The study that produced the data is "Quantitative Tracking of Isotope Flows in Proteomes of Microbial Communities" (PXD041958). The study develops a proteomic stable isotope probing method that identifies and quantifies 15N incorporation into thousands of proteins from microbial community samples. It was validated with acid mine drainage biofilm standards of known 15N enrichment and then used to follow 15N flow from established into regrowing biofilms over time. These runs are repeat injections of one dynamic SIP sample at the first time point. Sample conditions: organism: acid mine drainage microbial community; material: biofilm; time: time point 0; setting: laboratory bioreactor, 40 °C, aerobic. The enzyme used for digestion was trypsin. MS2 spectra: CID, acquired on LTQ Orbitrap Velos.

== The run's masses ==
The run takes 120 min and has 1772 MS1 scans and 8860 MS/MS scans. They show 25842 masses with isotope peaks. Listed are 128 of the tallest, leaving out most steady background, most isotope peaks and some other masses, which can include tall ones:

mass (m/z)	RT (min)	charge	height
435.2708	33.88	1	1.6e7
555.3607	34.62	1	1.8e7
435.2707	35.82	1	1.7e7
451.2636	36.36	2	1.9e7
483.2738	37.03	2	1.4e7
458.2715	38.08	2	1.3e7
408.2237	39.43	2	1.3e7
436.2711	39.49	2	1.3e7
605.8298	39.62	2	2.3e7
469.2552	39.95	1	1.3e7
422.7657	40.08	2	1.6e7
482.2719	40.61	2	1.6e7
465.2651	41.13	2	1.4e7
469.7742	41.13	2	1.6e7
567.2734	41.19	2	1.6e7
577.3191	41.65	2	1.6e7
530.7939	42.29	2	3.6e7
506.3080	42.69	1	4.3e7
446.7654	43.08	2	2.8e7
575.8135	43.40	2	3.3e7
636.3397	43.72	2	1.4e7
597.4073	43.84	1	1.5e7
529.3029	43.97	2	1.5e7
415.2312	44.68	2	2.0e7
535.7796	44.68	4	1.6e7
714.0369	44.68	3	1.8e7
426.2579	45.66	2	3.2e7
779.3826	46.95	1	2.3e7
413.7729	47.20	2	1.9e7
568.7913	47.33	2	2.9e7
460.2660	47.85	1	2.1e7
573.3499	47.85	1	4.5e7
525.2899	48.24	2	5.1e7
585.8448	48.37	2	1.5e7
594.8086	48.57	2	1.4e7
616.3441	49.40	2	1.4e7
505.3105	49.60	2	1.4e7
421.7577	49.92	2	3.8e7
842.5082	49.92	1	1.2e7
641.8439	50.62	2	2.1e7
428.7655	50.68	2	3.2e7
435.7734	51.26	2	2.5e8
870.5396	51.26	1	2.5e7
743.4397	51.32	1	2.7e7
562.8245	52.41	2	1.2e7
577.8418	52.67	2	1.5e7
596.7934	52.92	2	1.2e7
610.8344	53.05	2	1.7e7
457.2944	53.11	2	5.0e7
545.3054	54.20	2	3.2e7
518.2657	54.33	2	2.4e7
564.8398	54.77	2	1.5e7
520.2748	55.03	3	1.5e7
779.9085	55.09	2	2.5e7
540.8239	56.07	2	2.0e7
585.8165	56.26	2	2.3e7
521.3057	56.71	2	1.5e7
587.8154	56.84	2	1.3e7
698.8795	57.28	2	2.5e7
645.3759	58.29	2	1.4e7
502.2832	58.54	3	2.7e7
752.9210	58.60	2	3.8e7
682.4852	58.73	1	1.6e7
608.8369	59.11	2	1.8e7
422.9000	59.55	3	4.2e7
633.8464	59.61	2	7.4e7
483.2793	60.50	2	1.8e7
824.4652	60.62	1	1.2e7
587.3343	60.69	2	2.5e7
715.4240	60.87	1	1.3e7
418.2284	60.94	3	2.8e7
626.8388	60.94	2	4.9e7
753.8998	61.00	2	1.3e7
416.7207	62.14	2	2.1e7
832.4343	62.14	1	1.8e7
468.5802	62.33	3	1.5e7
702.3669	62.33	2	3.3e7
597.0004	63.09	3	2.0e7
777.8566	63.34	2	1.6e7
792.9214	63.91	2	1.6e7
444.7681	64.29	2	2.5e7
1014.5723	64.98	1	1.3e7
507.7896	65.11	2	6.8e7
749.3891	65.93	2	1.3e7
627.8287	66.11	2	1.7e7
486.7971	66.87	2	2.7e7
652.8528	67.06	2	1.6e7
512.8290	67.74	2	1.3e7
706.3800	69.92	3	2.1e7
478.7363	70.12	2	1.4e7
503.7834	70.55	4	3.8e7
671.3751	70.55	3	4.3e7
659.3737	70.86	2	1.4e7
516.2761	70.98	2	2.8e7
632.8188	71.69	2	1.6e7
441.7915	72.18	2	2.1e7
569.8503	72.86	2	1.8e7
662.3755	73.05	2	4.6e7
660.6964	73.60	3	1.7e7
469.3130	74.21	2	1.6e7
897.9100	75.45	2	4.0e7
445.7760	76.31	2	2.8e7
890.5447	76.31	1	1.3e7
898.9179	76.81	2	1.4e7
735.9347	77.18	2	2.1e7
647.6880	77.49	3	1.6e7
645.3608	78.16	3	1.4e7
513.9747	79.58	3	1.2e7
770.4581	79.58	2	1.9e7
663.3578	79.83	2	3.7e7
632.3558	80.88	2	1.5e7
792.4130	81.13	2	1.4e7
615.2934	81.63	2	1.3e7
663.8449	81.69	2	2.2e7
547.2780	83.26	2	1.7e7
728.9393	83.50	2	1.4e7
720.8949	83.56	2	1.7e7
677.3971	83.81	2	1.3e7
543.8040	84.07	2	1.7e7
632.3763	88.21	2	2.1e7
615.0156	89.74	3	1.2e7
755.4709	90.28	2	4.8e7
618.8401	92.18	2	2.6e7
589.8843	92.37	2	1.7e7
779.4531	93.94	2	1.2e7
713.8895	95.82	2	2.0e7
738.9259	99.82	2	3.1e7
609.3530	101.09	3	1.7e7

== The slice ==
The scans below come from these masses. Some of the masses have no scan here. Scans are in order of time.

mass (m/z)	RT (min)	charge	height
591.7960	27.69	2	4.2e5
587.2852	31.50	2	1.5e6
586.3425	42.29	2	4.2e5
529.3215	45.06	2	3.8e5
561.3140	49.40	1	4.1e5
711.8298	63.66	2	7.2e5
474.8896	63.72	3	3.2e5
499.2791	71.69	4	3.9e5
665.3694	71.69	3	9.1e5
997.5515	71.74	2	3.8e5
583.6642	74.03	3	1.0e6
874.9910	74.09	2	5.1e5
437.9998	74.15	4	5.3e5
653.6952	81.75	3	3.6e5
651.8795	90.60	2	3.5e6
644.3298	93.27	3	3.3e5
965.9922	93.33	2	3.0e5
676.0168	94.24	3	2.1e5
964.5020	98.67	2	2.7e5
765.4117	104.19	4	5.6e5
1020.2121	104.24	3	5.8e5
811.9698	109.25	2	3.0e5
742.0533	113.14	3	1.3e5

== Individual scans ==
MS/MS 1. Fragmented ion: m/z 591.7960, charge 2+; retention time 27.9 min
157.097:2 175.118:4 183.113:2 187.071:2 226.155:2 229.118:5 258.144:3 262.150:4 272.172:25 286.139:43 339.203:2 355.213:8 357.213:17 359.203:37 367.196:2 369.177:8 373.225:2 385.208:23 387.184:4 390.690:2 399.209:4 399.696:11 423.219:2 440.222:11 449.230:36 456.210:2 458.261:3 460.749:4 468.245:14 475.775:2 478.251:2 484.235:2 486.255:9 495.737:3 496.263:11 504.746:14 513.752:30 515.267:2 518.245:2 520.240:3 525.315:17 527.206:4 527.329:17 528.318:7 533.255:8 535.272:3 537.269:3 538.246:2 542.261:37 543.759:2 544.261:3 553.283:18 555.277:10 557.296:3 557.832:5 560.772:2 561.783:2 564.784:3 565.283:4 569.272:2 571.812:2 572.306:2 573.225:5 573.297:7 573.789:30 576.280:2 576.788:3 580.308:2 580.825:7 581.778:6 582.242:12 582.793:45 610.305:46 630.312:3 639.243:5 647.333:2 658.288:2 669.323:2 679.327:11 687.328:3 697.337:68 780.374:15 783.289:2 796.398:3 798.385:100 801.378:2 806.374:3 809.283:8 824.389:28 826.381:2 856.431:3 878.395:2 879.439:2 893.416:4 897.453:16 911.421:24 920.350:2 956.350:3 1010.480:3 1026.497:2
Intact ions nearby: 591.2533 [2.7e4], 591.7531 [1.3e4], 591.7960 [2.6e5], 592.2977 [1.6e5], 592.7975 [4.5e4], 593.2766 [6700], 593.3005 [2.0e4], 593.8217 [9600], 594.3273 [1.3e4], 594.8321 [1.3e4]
Peak identities: 175.118 [y1] | 272.172 [y2] | 359.203 [y3] | 496.263 [y4] | 553.283 [y5] | 610.305 [y6] | 697.337 [y7] | 798.385 [y8] | 399.696 [y8^2] | 897.453 [y9] | 449.230 [y9^2] | 1026.497 [y10] | 513.752 [y10^2] | 542.261 [y11^2] | 157.097 [b2] | 286.139 [b3] | 385.208 [b4] | 486.255 [b5] | 630.312 [b7] | 687.328 [b8] | 824.389 [b9] | 911.421 [b10] | 456.210 [b10^2] | 478.251 [y4-H2O] | 535.272 [y5-H2O] | 679.327 [y7-H2O] | 780.374 [y8-H2O] | 390.690 [y8-H2O^2] | 879.439 [y9-H2O] | 440.222 [y9-H2O^2] | 533.255 [y11-H2O^2] | 367.196 [b4-H2O] | 468.245 [b5-H2O] | 555.277 [b6-H2O] | 669.323 [b8-H2O] | 806.374 [b9-H2O] | 893.416 [b10-H2O] | 495.737 [b11-H2O^2] | 258.144 [a3] | 357.213 [a4] | 458.261 [a5] | 796.398 [a9] | 582.793 [parent-H2O^2] | 187.071 [internal GE] | 229.118 [internal EV] | 387.184 [internal GEVT]
Sequence: VGEVTSGGHSPR - 99%

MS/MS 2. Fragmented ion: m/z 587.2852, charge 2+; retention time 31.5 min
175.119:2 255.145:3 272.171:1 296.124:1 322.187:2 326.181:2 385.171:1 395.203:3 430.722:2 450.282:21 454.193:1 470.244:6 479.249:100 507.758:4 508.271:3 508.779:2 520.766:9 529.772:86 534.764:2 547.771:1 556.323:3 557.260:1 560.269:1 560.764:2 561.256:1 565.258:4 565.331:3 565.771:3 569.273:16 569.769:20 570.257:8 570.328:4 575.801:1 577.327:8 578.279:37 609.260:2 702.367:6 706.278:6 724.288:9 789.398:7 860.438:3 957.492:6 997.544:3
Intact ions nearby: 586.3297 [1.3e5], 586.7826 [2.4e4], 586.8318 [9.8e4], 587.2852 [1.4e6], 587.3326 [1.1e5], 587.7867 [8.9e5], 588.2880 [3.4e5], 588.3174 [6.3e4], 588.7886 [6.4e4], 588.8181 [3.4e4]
Peak identities: 175.119 [y1] | 322.187 [y2] | 450.282 [y3] | 702.367 [y5] | 789.398 [y6] | 395.203 [y6^2] | 860.438 [y7] | 430.722 [y7^2] | 957.492 [y8] | 479.249 [y8^2] | 529.772 [y9^2] | 385.171 [b4] | 609.260 [b6] | 724.288 [b7] | 470.244 [y8-H2O^2] | 520.766 [y9-H2O^2] | 296.124 [b3-H2O] | 454.193 [b5-H2O] | 706.278 [b7-H2O] | 578.279 [parent-H2O^2]
Sequence: DTPASHDKFR - 99%

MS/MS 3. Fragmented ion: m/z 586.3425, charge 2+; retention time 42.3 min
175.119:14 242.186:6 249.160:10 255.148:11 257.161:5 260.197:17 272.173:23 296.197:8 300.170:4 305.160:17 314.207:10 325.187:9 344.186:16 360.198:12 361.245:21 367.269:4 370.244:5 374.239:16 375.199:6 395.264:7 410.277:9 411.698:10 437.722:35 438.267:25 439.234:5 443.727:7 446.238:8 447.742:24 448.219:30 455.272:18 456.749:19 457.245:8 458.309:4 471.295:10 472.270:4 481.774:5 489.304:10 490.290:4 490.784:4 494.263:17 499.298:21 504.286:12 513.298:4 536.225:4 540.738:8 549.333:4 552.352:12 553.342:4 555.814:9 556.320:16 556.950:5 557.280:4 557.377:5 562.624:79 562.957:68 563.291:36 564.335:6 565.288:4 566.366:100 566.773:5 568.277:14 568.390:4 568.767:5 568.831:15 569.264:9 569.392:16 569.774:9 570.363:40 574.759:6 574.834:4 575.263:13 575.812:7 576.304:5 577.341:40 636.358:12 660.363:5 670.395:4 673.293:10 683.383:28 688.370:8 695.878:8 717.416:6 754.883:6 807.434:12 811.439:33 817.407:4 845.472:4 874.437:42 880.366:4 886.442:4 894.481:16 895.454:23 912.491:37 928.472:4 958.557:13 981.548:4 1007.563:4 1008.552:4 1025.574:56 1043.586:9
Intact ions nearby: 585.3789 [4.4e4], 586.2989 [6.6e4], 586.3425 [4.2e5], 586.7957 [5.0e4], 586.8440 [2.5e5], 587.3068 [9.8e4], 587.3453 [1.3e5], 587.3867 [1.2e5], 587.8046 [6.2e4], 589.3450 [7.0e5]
Peak identities: 260.197 [y2] | 361.245 [y3] | 489.304 [y4] | 717.416 [y6] | 845.472 [y7] | 958.557 [y8] | 455.272 [b4] | 683.383 [b6] | 811.439 [b7] | 912.491 [b8] | 456.749 [b8^2] | 1025.574 [b9] | 242.186 [y2-H2O] | 471.295 [y4-H2O] | 570.363 [y5-H2O] | 894.481 [b8-H2O] | 447.742 [b8-H2O^2] | 1007.563 [b9-H2O] | 1008.552 [b9-NH3] | 504.286 [b9-H2O^2] | 577.341 [parent-H2O^2]
Sequence: GRIQEVQTLK - 99%

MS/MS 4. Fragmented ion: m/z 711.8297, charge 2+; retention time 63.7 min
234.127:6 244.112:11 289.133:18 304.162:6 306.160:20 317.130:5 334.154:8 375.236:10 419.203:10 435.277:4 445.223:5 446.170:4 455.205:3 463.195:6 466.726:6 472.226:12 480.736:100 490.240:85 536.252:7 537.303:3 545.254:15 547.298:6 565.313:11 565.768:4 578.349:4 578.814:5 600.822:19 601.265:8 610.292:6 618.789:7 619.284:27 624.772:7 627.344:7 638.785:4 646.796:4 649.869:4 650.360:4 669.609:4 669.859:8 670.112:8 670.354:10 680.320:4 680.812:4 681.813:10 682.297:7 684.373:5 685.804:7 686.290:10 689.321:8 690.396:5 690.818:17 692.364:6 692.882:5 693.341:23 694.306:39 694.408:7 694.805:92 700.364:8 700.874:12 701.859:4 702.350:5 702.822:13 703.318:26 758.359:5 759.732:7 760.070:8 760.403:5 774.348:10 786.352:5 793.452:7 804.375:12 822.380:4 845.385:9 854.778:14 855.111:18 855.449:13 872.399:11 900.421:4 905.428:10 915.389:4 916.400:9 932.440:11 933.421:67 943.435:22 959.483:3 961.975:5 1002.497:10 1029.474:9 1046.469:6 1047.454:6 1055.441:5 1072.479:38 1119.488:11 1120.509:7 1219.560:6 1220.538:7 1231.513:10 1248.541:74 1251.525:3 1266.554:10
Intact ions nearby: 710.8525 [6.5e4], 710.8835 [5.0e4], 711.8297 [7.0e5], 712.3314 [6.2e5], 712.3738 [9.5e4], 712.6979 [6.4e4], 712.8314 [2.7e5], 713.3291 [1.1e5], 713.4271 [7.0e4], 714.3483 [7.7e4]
Peak identities: 304.162 [y2] | 490.240 [y3] | 619.284 [y4] | 445.223 [y6^2] | 480.736 [y7^2] | 545.254 [y8^2] | 618.789 [y9^2] | 334.154 [b2] | 463.195 [b3] | 804.375 [b6] | 933.421 [b7] | 1119.488 [b8] | 1248.541 [b9] | 624.772 [b9^2] | 472.226 [y3-H2O] | 601.265 [y4-H2O] | 758.359 [y5-NH3] | 872.399 [y6-NH3] | 943.435 [y7-NH3] | 1072.479 [y8-NH3] | 536.252 [y8-H2O^2] | 1219.560 [y9-NH3] | 916.400 [b7-NH3] | 1231.513 [b9-NH3] | 306.160 [a2] | 905.428 [a7] | 1220.538 [a9] | 702.822 [parent-H2O^2] | 703.318 [parent-NH3^2]
Sequence: WFEANREWER - 99%

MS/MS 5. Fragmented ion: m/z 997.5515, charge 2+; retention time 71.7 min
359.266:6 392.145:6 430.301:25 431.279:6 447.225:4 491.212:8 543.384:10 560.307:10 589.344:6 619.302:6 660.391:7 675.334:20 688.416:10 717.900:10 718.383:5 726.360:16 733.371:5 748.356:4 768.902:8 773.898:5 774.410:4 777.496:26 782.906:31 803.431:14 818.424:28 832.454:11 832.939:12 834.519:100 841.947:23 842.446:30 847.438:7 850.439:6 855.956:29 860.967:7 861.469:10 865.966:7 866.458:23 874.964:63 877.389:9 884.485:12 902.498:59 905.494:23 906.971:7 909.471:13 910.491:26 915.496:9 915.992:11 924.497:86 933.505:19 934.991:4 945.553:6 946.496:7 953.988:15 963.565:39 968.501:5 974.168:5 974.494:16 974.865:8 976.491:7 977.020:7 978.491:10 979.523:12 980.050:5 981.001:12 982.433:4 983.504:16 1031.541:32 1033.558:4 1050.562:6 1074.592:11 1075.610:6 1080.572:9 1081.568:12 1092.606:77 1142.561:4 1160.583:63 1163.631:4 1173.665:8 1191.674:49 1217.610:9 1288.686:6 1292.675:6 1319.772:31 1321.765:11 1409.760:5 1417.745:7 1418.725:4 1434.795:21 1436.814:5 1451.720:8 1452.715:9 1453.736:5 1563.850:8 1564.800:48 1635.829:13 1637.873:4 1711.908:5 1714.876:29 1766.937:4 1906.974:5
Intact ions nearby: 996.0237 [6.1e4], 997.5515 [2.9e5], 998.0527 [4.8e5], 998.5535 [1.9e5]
Peak identities: 359.266 [y3] | 430.301 [y4] | 543.384 [y5] | 777.496 [y7] | 834.519 [y8] | 963.565 [y9] | 1092.606 [y10] | 1191.674 [y11] | 1319.772 [y12] | 660.391 [y12^2] | 1434.795 [y13] | 717.900 [y13^2] | 1563.850 [y14] | 855.956 [y15^2] | 905.494 [y16^2] | 560.307 [b5] | 675.334 [b6] | 803.431 [b7] | 902.498 [b8] | 1031.541 [b9] | 1160.583 [b10] | 1217.610 [b11] | 1451.720 [b13] | 726.360 [b13^2] | 1564.800 [b14] | 782.906 [b14^2] | 1635.829 [b15] | 818.424 [b15^2] | 874.964 [b16^2] | 924.497 [b17^2] | 1074.592 [y10-H2O] | 1173.665 [y11-H2O] | 847.438 [y15-NH3^2] | 884.485 [b8-H2O] | 1142.561 [b10-H2O] | 773.898 [b14-H2O^2] | 865.966 [b16-H2O^2] | 866.458 [b16-NH3^2] | 915.496 [b17-H2O^2] | 915.992 [b17-NH3^2] | 392.145 [internal FED] | 491.212 [internal VFED] | 1452.715 [b13 13C]
Sequence: AIVFEDKVEQ[Deamidated]GPHIALVK - 99%

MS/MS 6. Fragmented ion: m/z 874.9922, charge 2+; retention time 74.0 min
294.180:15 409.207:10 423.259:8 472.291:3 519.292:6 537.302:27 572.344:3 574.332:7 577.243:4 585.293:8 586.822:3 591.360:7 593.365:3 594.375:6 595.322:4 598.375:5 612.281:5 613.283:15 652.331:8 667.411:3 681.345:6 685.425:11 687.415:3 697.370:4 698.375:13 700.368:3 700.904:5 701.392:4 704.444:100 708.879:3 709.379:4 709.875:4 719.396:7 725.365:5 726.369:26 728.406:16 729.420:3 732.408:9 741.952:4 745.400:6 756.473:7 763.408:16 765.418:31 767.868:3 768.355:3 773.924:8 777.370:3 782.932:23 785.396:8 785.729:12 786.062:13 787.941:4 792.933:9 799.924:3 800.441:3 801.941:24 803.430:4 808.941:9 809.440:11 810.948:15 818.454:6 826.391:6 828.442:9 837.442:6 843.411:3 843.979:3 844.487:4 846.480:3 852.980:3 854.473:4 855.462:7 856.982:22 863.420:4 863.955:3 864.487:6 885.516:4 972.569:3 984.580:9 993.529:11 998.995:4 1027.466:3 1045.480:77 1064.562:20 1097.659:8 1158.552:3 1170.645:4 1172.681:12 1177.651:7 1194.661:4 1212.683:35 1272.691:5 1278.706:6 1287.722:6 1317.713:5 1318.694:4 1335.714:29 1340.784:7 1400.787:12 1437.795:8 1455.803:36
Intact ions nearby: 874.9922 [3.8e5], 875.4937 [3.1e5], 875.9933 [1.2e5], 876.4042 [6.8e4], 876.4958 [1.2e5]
Peak identities: 294.180 [y2] | 409.207 [y3] | 537.302 [y4] | 652.331 [y5] | 765.418 [y6] | 864.487 [y7] | 993.529 [y8] | 1064.562 [y9] | 1177.651 [y10] | 1278.706 [y11] | 1335.714 [y12] | 732.408 [y13^2] | 782.932 [y14^2] | 818.454 [y15^2] | 572.344 [b6] | 685.425 [b7] | 756.473 [b8] | 885.516 [b9] | 984.580 [b10] | 1097.659 [b11] | 1212.683 [b12] | 1340.784 [b13] | 1455.803 [b14] | 728.406 [b14^2] | 801.941 [b15^2] | 519.292 [y4-H2O] | 846.480 [y7-H2O] | 1317.713 [y12-H2O] | 1318.694 [y12-NH3] | 773.924 [y14-H2O^2] | 809.440 [y15-H2O^2] | 667.411 [b7-H2O] | 1194.661 [b12-H2O] | 1437.795 [b14-H2O] | 719.396 [b14-H2O^2] | 792.933 [b15-H2O^2]
Sequence: IATKGTLAEVLDKDFK - 99%

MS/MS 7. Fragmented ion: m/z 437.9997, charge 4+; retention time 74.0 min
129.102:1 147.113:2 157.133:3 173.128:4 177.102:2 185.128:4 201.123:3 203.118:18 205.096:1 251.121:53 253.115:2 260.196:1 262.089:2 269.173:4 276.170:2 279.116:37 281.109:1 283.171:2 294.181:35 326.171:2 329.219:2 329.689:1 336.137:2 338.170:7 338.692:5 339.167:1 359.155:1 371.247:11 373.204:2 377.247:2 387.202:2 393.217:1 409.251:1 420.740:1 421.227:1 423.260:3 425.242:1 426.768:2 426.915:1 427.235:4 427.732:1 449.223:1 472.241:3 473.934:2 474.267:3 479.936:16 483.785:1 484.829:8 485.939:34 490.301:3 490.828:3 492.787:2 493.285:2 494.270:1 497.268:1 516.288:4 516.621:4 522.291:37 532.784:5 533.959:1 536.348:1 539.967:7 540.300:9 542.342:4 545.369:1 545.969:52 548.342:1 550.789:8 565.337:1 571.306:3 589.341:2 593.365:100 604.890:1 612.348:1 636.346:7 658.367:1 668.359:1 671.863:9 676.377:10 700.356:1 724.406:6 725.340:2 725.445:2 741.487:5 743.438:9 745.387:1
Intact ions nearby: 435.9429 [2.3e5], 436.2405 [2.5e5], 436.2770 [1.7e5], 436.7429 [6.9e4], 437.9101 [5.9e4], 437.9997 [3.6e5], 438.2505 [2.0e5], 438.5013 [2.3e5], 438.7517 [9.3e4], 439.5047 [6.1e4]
Peak identities: 147.113 [y1] | 294.181 [y2] | 497.268 [y8^2] | 532.784 [y9^2] | 393.217 [y10^3] | 668.359 [y12^2] | 522.291 [y14^3] | 545.969 [y15^3] | 185.128 [b2] | 492.787 [b10^2] | 485.939 [b14^3] | 129.102 [y1-H2O] | 276.170 [y2-H2O] | 483.785 [b10-H2O^2] | 157.133 [a2] | 359.155 [internal DKD] | 472.241 [internal LDKD] | 493.285 [b10^2 13C]
Sequence: IATKGTLAEVLDKDFK - 99%

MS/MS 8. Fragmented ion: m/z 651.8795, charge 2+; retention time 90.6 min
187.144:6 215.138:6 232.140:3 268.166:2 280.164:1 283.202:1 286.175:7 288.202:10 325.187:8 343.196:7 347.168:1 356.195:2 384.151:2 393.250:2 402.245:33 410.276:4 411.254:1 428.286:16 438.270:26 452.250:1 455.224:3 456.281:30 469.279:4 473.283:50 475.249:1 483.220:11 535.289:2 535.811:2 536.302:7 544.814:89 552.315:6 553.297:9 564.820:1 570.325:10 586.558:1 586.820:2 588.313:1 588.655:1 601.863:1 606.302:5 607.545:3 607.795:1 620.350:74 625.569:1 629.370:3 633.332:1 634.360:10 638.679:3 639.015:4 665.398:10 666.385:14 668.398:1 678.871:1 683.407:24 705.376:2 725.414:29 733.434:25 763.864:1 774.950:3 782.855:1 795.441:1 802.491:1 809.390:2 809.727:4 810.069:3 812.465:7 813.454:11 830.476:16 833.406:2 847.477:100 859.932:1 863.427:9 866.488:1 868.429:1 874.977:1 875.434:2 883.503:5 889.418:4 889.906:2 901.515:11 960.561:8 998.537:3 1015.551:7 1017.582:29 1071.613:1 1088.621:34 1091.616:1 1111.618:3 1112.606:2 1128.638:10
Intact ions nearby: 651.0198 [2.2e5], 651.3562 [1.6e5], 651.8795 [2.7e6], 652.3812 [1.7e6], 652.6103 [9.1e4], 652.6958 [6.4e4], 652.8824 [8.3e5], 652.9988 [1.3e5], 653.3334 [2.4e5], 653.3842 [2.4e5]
Peak identities: 288.202 [y2] | 402.245 [y3] | 473.283 [y4] | 620.350 [y5] | 733.434 [y6] | 847.477 [y7] | 960.561 [y8] | 1017.582 [y9] | 1088.621 [y10] | 544.814 [y10^2] | 215.138 [b2] | 286.175 [b3] | 343.196 [b4] | 456.281 [b5] | 570.325 [b6] | 683.407 [b7] | 830.476 [b8] | 901.515 [b9] | 1015.551 [b10] | 1128.638 [b11] | 536.302 [y10-NH3^2] | 268.166 [b3-H2O] | 325.187 [b4-H2O] | 438.270 [b5-H2O] | 552.315 [b6-H2O] | 553.297 [b6-NH3] | 665.398 [b7-H2O] | 666.385 [b7-NH3] | 812.465 [b8-H2O] | 813.454 [b8-NH3] | 883.503 [b9-H2O] | 998.537 [b10-NH3] | 1111.618 [b11-NH3] | 187.144 [a2] | 428.286 [a5] | 356.195 [internal AGIN]
Sequence: TLAGINLFANIR - 99%

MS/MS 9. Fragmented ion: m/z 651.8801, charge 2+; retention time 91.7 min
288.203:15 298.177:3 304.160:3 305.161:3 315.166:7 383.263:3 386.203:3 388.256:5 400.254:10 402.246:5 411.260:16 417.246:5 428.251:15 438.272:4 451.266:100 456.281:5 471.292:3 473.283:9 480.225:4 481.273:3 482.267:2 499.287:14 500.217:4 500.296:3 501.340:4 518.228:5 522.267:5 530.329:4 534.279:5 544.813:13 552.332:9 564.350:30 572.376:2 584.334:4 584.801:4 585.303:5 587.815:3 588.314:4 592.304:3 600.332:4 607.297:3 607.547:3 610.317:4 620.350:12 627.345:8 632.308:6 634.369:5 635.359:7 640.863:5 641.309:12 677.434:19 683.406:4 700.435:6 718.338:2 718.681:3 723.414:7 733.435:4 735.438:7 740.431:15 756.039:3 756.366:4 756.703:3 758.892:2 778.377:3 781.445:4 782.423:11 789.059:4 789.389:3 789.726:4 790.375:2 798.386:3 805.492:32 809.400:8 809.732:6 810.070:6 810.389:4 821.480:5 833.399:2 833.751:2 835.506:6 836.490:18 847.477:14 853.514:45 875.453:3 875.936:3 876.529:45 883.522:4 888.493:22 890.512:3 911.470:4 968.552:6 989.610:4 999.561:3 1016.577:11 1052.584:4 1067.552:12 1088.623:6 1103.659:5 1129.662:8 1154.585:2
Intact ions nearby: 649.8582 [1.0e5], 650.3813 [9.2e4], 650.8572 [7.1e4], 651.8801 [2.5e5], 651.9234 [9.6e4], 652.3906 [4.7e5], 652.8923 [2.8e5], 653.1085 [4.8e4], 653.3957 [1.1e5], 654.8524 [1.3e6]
The same precursor as scan 8. Recurring here: that scan's y2, y3, y4, y5, y6, y7, y10 and y10^2.
Peak identities: 288.203 [y2] | 402.246 [y3] | 473.283 [y4] | 620.350 [y5] | 733.435 [y6] | 847.477 [y7] | 1088.623 [y10] | 544.813 [y10^2] | 456.281 [b5] | 683.406 [b7] | 438.272 [b5-H2O]
Sequence: TLAGINLFANIR - 90%

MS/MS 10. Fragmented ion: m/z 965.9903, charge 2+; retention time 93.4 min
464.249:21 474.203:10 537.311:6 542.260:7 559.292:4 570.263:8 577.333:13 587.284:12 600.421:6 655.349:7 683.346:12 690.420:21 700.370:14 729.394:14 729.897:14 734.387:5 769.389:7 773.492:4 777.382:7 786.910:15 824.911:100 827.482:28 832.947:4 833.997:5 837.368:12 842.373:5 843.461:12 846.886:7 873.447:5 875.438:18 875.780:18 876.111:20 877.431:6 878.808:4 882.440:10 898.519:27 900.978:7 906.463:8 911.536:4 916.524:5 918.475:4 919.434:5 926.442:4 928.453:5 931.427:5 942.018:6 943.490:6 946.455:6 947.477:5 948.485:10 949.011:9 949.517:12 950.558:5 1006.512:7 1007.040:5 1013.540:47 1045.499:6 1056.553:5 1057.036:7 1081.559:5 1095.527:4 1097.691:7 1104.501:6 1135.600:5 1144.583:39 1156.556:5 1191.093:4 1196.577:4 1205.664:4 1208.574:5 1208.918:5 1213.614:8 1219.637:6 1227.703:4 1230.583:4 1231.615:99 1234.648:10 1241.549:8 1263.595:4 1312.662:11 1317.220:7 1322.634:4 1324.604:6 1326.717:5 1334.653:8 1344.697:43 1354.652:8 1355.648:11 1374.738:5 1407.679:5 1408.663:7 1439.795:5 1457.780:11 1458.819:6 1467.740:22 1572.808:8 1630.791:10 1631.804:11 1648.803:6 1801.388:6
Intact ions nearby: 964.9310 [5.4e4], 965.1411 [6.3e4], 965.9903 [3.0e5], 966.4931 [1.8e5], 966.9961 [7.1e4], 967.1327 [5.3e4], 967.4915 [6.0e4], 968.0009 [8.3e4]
Peak identities: 464.249 [y4] | 577.333 [y5] | 690.420 [y6] | 827.482 [y7] | 898.519 [y8] | 1013.540 [y9] | 1144.583 [y10] | 1231.615 [y11] | 1344.697 [y12] | 1457.780 [y13] | 729.394 [y13^2] | 1572.808 [y14] | 786.910 [y14^2] | 843.461 [y15^2] | 474.203 [b4] | 587.284 [b5] | 700.370 [b6] | 1104.501 [b10] | 1241.549 [b11] | 1354.652 [b12] | 1467.740 [b13] | 1630.791 [b14] | 1213.614 [y11-H2O] | 1439.795 [y13-H2O] | 570.263 [b5-NH3] | 683.346 [b6-NH3] | 769.389 [b7-H2O] | 559.292 [a5] | 729.897 [y13^2 13C] | 1355.648 [b12 13C] | 1631.804 [b14 13C]
Sequence: MNIDLLSMN[Deamidated]AHLIYGPK - 99%

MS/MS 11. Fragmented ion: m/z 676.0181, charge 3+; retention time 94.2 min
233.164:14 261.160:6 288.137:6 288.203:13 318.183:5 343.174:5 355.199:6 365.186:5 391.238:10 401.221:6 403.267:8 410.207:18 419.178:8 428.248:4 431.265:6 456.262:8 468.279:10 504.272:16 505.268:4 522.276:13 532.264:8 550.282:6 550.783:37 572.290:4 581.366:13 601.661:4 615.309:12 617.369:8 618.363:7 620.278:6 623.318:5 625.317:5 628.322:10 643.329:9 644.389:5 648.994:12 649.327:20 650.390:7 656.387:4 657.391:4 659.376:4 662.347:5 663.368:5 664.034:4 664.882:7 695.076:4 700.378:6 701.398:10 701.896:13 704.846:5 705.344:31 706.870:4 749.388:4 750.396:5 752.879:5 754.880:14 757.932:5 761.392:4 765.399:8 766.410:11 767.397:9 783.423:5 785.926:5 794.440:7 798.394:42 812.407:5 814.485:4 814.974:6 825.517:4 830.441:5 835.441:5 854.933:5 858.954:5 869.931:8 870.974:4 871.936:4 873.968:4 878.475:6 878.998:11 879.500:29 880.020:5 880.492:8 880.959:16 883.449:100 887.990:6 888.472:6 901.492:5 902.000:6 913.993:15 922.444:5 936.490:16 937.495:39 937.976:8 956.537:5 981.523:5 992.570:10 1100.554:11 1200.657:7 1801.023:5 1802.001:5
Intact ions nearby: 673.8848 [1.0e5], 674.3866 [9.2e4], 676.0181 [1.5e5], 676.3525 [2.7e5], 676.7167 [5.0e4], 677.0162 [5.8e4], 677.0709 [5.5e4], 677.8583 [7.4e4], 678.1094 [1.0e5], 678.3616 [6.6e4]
Peak identities: 288.203 [y2] | 615.309 [y5] | 705.344 [y12^2] | 754.880 [y13^2] | 798.394 [y14^2] | 854.933 [y15^2] | 883.449 [y16^2] | 261.160 [b2] | 318.183 [b3] | 431.265 [b4] | 617.369 [b6] | 812.407 [b15^2] | 869.931 [b16^2] | 233.164 [a2] | 403.267 [a4]
Sequence: FLGLSVGLIQHDMPDDLR - 90%

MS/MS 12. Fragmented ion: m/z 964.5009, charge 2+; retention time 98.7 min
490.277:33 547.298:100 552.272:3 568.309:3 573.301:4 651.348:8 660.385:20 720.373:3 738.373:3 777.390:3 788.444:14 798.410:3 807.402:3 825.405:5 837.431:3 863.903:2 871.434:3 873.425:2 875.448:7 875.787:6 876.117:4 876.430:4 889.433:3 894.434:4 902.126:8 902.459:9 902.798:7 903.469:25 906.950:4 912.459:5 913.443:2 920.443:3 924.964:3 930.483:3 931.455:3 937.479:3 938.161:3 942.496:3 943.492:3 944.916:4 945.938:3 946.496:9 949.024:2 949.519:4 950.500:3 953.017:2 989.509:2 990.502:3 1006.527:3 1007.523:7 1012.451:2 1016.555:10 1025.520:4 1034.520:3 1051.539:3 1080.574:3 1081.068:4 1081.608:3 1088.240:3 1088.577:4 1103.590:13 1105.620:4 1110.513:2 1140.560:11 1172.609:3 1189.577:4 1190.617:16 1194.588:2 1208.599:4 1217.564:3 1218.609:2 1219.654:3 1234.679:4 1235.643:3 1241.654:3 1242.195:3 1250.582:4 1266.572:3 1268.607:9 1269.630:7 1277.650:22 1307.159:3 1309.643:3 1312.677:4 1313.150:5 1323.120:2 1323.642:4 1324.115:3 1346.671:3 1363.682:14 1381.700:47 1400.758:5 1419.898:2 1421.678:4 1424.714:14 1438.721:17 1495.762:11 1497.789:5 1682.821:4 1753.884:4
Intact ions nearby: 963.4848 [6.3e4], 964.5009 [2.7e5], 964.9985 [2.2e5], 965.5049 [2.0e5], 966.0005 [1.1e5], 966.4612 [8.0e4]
Peak identities: 490.277 [y4] | 547.298 [y5] | 660.385 [y6] | 788.444 [y7] | 903.469 [y8] | 1016.555 [y9] | 1103.590 [y10] | 1190.617 [y11] | 1277.650 [y12] | 1424.714 [y13] | 1495.762 [y14] | 651.348 [b6] | 738.373 [b7] | 825.405 [b8] | 912.459 [b9] | 1025.520 [b10] | 1140.560 [b11] | 1268.607 [b12] | 1381.700 [b13] | 1438.721 [b14] | 1682.821 [b16] | 1753.884 [b17] | 1172.609 [y11-H2O] | 720.373 [b7-H2O] | 807.402 [b8-H2O] | 894.434 [b9-H2O] | 1007.523 [b10-H2O] | 1363.682 [b13-H2O] | 1421.678 [b14-NH3]
Sequence: YGLVAFSSSLDQIGPFAR - 99%

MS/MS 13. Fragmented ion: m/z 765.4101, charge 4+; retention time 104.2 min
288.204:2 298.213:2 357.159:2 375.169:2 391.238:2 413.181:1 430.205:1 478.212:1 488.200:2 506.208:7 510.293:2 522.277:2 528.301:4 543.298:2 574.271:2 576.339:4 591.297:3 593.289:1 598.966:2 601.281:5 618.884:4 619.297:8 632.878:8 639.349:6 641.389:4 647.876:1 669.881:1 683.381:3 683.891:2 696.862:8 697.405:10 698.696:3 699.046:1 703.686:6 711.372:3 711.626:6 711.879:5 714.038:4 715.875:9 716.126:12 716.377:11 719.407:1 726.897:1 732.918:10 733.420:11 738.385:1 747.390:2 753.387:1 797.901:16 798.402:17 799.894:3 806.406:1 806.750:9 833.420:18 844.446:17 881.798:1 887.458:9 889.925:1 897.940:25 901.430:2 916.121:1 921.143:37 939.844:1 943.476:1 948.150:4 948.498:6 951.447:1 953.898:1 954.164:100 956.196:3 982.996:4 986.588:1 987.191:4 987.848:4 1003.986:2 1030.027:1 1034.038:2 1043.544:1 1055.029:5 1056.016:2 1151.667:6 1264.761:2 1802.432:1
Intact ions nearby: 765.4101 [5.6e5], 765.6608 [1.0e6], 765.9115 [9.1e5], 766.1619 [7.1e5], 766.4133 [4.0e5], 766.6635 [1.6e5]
Peak identities: 639.349 [y12^2] | 696.862 [y13^2] | 797.901 [y15^2] | 833.420 [y16^2] | 897.940 [y17^2] | 598.966 [y17^3] | 982.996 [y19^2] | 806.750 [y23^3] | 844.446 [y24^3] | 887.458 [y25^3] | 921.143 [y26^3] | 954.164 [y27^3] | 715.875 [y27^4] | 987.191 [y28^3] | 298.213 [b3] | 528.301 [b5] | 641.389 [b6] | 1151.667 [b11] | 576.339 [b11^2] | 1264.761 [b12] | 632.878 [b12^2] | 697.405 [b13^2] | 732.918 [b14^2] | 510.293 [b5-H2O] | 716.126 [y27^4 13C] | 716.377 [y27^4 13C2] | 733.420 [b14^2 13C] | 798.402 [y15^2 13C]
Sequence: VVVTEIDPIKGLEAAMDGYAVMPIKEAAK - 99%

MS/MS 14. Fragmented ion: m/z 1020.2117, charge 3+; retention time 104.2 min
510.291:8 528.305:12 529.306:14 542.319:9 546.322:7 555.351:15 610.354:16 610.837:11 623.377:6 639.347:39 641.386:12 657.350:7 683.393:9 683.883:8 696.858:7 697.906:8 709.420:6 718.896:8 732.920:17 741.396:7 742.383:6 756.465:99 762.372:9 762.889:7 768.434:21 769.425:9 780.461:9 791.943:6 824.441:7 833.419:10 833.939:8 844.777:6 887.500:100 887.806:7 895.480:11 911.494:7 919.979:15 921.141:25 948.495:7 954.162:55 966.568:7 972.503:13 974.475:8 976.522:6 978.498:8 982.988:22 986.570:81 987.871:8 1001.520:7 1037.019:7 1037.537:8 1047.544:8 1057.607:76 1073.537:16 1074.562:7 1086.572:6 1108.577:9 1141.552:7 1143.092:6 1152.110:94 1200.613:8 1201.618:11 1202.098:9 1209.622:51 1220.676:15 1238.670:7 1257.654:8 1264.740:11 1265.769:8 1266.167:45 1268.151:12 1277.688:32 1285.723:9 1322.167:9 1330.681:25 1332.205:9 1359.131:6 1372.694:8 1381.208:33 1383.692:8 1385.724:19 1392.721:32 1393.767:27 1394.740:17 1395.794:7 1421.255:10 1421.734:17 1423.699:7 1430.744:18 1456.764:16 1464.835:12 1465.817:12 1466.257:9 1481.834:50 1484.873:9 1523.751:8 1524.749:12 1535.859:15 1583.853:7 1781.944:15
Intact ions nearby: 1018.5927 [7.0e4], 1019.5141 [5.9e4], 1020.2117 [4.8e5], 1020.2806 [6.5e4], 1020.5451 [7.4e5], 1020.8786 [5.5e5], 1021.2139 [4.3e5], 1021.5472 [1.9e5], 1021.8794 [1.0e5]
The same neutral mass as scan 13, in a different charge state and at about the same time. Recurring here: scan 13's b12, b14^2, y12^2, y13^2, y16^2, y19^2, y26^3 and y27^3.
Peak identities: 546.322 [y5] | 756.465 [y7] | 887.500 [y8] | 986.570 [y9] | 1057.607 [y10] | 529.306 [y10^2] | 1220.676 [y11] | 610.837 [y11^2] | 1277.688 [y12] | 639.347 [y12^2] | 1392.721 [y13] | 696.858 [y13^2] | 1523.751 [y14] | 762.372 [y14^2] | 833.419 [y16^2] | 982.988 [y19^2] | 1152.110 [y22^2] | 1209.622 [y23^2] | 1266.167 [y24^2] | 1330.681 [y25^2] | 1381.208 [y26^2] | 921.141 [y26^3] | 1430.744 [y27^2] | 954.162 [y27^3] | 528.305 [b5] | 641.386 [b6] | 966.568 [b9] | 1264.740 [b12] | 1393.767 [b13] | 1464.835 [b14] | 732.920 [b14^2] | 1535.859 [b15] | 768.434 [b15^2] | 1781.944 [b17] | 919.979 [b18^2] | 1001.520 [b19^2] | 1037.019 [b20^2] | 1086.572 [b21^2] | 1200.613 [b23^2] | 1385.724 [b26^2] | 1421.255 [b27^2] | 1456.764 [b28^2] | 974.475 [y19-NH3^2] | 1257.654 [y24-NH3^2] | 1322.167 [y25-NH3^2] | 1372.694 [y26-NH3^2] | 1421.734 [y27-H2O^2] | 510.291 [b5-H2O] | 623.377 [b6-H2O] | 1143.092 [b22-H2O^2] | 610.354 [internal PIKEAA] | 1524.749 [y14 13C]
Sequence: VVVTEIDPIKGLEAAMDGYAVMPIKEAAK - 99%

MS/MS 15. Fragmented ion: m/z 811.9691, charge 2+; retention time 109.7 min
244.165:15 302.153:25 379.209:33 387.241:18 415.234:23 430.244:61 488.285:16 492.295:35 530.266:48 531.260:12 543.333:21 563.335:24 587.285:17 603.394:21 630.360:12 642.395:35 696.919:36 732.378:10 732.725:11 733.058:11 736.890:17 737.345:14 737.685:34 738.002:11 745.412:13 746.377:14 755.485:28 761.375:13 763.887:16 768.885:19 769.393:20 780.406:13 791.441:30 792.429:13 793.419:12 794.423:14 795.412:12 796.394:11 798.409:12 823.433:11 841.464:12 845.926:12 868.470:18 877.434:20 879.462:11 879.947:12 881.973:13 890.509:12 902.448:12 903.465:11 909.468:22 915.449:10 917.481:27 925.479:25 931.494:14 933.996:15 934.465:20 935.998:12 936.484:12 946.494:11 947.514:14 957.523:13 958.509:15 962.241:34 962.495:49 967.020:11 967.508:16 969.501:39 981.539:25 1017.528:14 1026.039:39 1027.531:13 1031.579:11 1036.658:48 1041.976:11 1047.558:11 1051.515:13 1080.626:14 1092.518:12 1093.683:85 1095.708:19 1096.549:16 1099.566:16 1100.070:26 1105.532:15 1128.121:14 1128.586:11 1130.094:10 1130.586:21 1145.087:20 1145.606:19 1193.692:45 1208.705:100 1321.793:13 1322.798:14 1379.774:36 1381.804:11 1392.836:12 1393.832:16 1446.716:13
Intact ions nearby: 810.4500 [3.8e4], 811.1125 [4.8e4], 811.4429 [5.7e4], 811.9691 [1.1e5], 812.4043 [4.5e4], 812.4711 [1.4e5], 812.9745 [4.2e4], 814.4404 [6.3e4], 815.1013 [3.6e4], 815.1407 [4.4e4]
Peak identities: 244.165 [y2] | 430.244 [y3] | 543.333 [y4] | 642.395 [y5] | 755.485 [y6] | 1036.658 [y9] | 1093.683 [y10] | 1208.705 [y11] | 1321.793 [y12] | 1392.836 [y13] | 696.919 [y13^2] | 302.153 [b3] | 415.234 [b4] | 530.266 [b5] | 587.285 [b6] | 868.470 [b9] | 981.539 [b10] | 1080.626 [b11] | 1193.692 [b12] | 1379.774 [b13] | 387.241 [a4] | 1322.798 [y12 13C] | 1393.832 [y13 13C]
Sequence: MVAIDGPLAIVLWPK - 99%

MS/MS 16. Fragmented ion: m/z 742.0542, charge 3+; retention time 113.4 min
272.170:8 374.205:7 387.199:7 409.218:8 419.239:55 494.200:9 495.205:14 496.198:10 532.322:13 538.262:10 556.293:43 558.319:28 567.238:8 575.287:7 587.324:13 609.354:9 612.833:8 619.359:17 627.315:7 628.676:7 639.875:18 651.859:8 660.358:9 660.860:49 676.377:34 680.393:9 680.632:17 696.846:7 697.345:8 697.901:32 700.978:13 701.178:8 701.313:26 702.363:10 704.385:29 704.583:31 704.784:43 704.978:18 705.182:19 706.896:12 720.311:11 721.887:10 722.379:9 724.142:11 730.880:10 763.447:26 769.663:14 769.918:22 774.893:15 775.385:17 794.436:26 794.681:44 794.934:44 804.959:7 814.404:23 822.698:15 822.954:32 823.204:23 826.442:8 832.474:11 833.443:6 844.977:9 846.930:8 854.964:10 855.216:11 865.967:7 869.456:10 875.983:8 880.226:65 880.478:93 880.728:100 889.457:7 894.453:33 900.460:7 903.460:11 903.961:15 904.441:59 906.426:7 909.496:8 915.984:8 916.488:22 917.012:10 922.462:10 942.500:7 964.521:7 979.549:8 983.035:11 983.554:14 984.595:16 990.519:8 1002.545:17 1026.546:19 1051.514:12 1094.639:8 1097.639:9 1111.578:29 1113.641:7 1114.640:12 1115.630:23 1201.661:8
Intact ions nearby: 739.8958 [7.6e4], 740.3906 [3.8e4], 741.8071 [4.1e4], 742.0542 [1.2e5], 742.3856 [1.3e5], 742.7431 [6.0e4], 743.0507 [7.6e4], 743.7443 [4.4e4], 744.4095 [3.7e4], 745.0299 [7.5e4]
Peak identities: 419.239 [y3] | 532.322 [y4] | 619.359 [y5] | 676.377 [y6] | 832.474 [y8] | 587.324 [y11^2] | 660.860 [y12^2] | 720.311 [b7] | 904.441 [b9] | 1051.514 [b10] | 651.859 [y12-H2O^2]
Sequence: FGQ[Deamidated]ESGIAIFPIMGVGSLPFR - 75%

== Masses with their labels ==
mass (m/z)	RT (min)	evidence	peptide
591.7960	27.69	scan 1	VGEVTSGGHSPR
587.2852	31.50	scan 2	DTPASHDKFR
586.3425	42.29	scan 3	GRIQEVQTLK
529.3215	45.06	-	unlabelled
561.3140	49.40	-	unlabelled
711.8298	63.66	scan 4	WFEANREWER
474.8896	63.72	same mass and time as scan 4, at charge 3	WFEANREWER
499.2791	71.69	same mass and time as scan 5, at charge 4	AIVFEDKVEQ[Deamidated]GPHIALVK
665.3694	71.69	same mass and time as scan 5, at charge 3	AIVFEDKVEQ[Deamidated]GPHIALVK
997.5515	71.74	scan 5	AIVFEDKVEQ[Deamidated]GPHIALVK
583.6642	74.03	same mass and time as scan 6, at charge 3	IATKGTLAEVLDKDFK
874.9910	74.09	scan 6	IATKGTLAEVLDKDFK
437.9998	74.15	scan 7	IATKGTLAEVLDKDFK
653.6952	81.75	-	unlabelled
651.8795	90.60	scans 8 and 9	TLAGINLFANIR
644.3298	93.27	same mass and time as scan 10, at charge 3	MNIDLLSMN[Deamidated]AHLIYGPK
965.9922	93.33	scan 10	MNIDLLSMN[Deamidated]AHLIYGPK
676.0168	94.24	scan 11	FLGLSVGLIQHDMPDDLR
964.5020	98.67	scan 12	YGLVAFSSSLDQIGPFAR
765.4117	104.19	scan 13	VVVTEIDPIKGLEAAMDGYAVMPIKEAAK
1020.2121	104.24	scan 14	VVVTEIDPIKGLEAAMDGYAVMPIKEAAK
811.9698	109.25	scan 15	MVAIDGPLAIVLWPK
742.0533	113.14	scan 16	FGQ[Deamidated]ESGIAIFPIMGVGSLPFR (uncertain)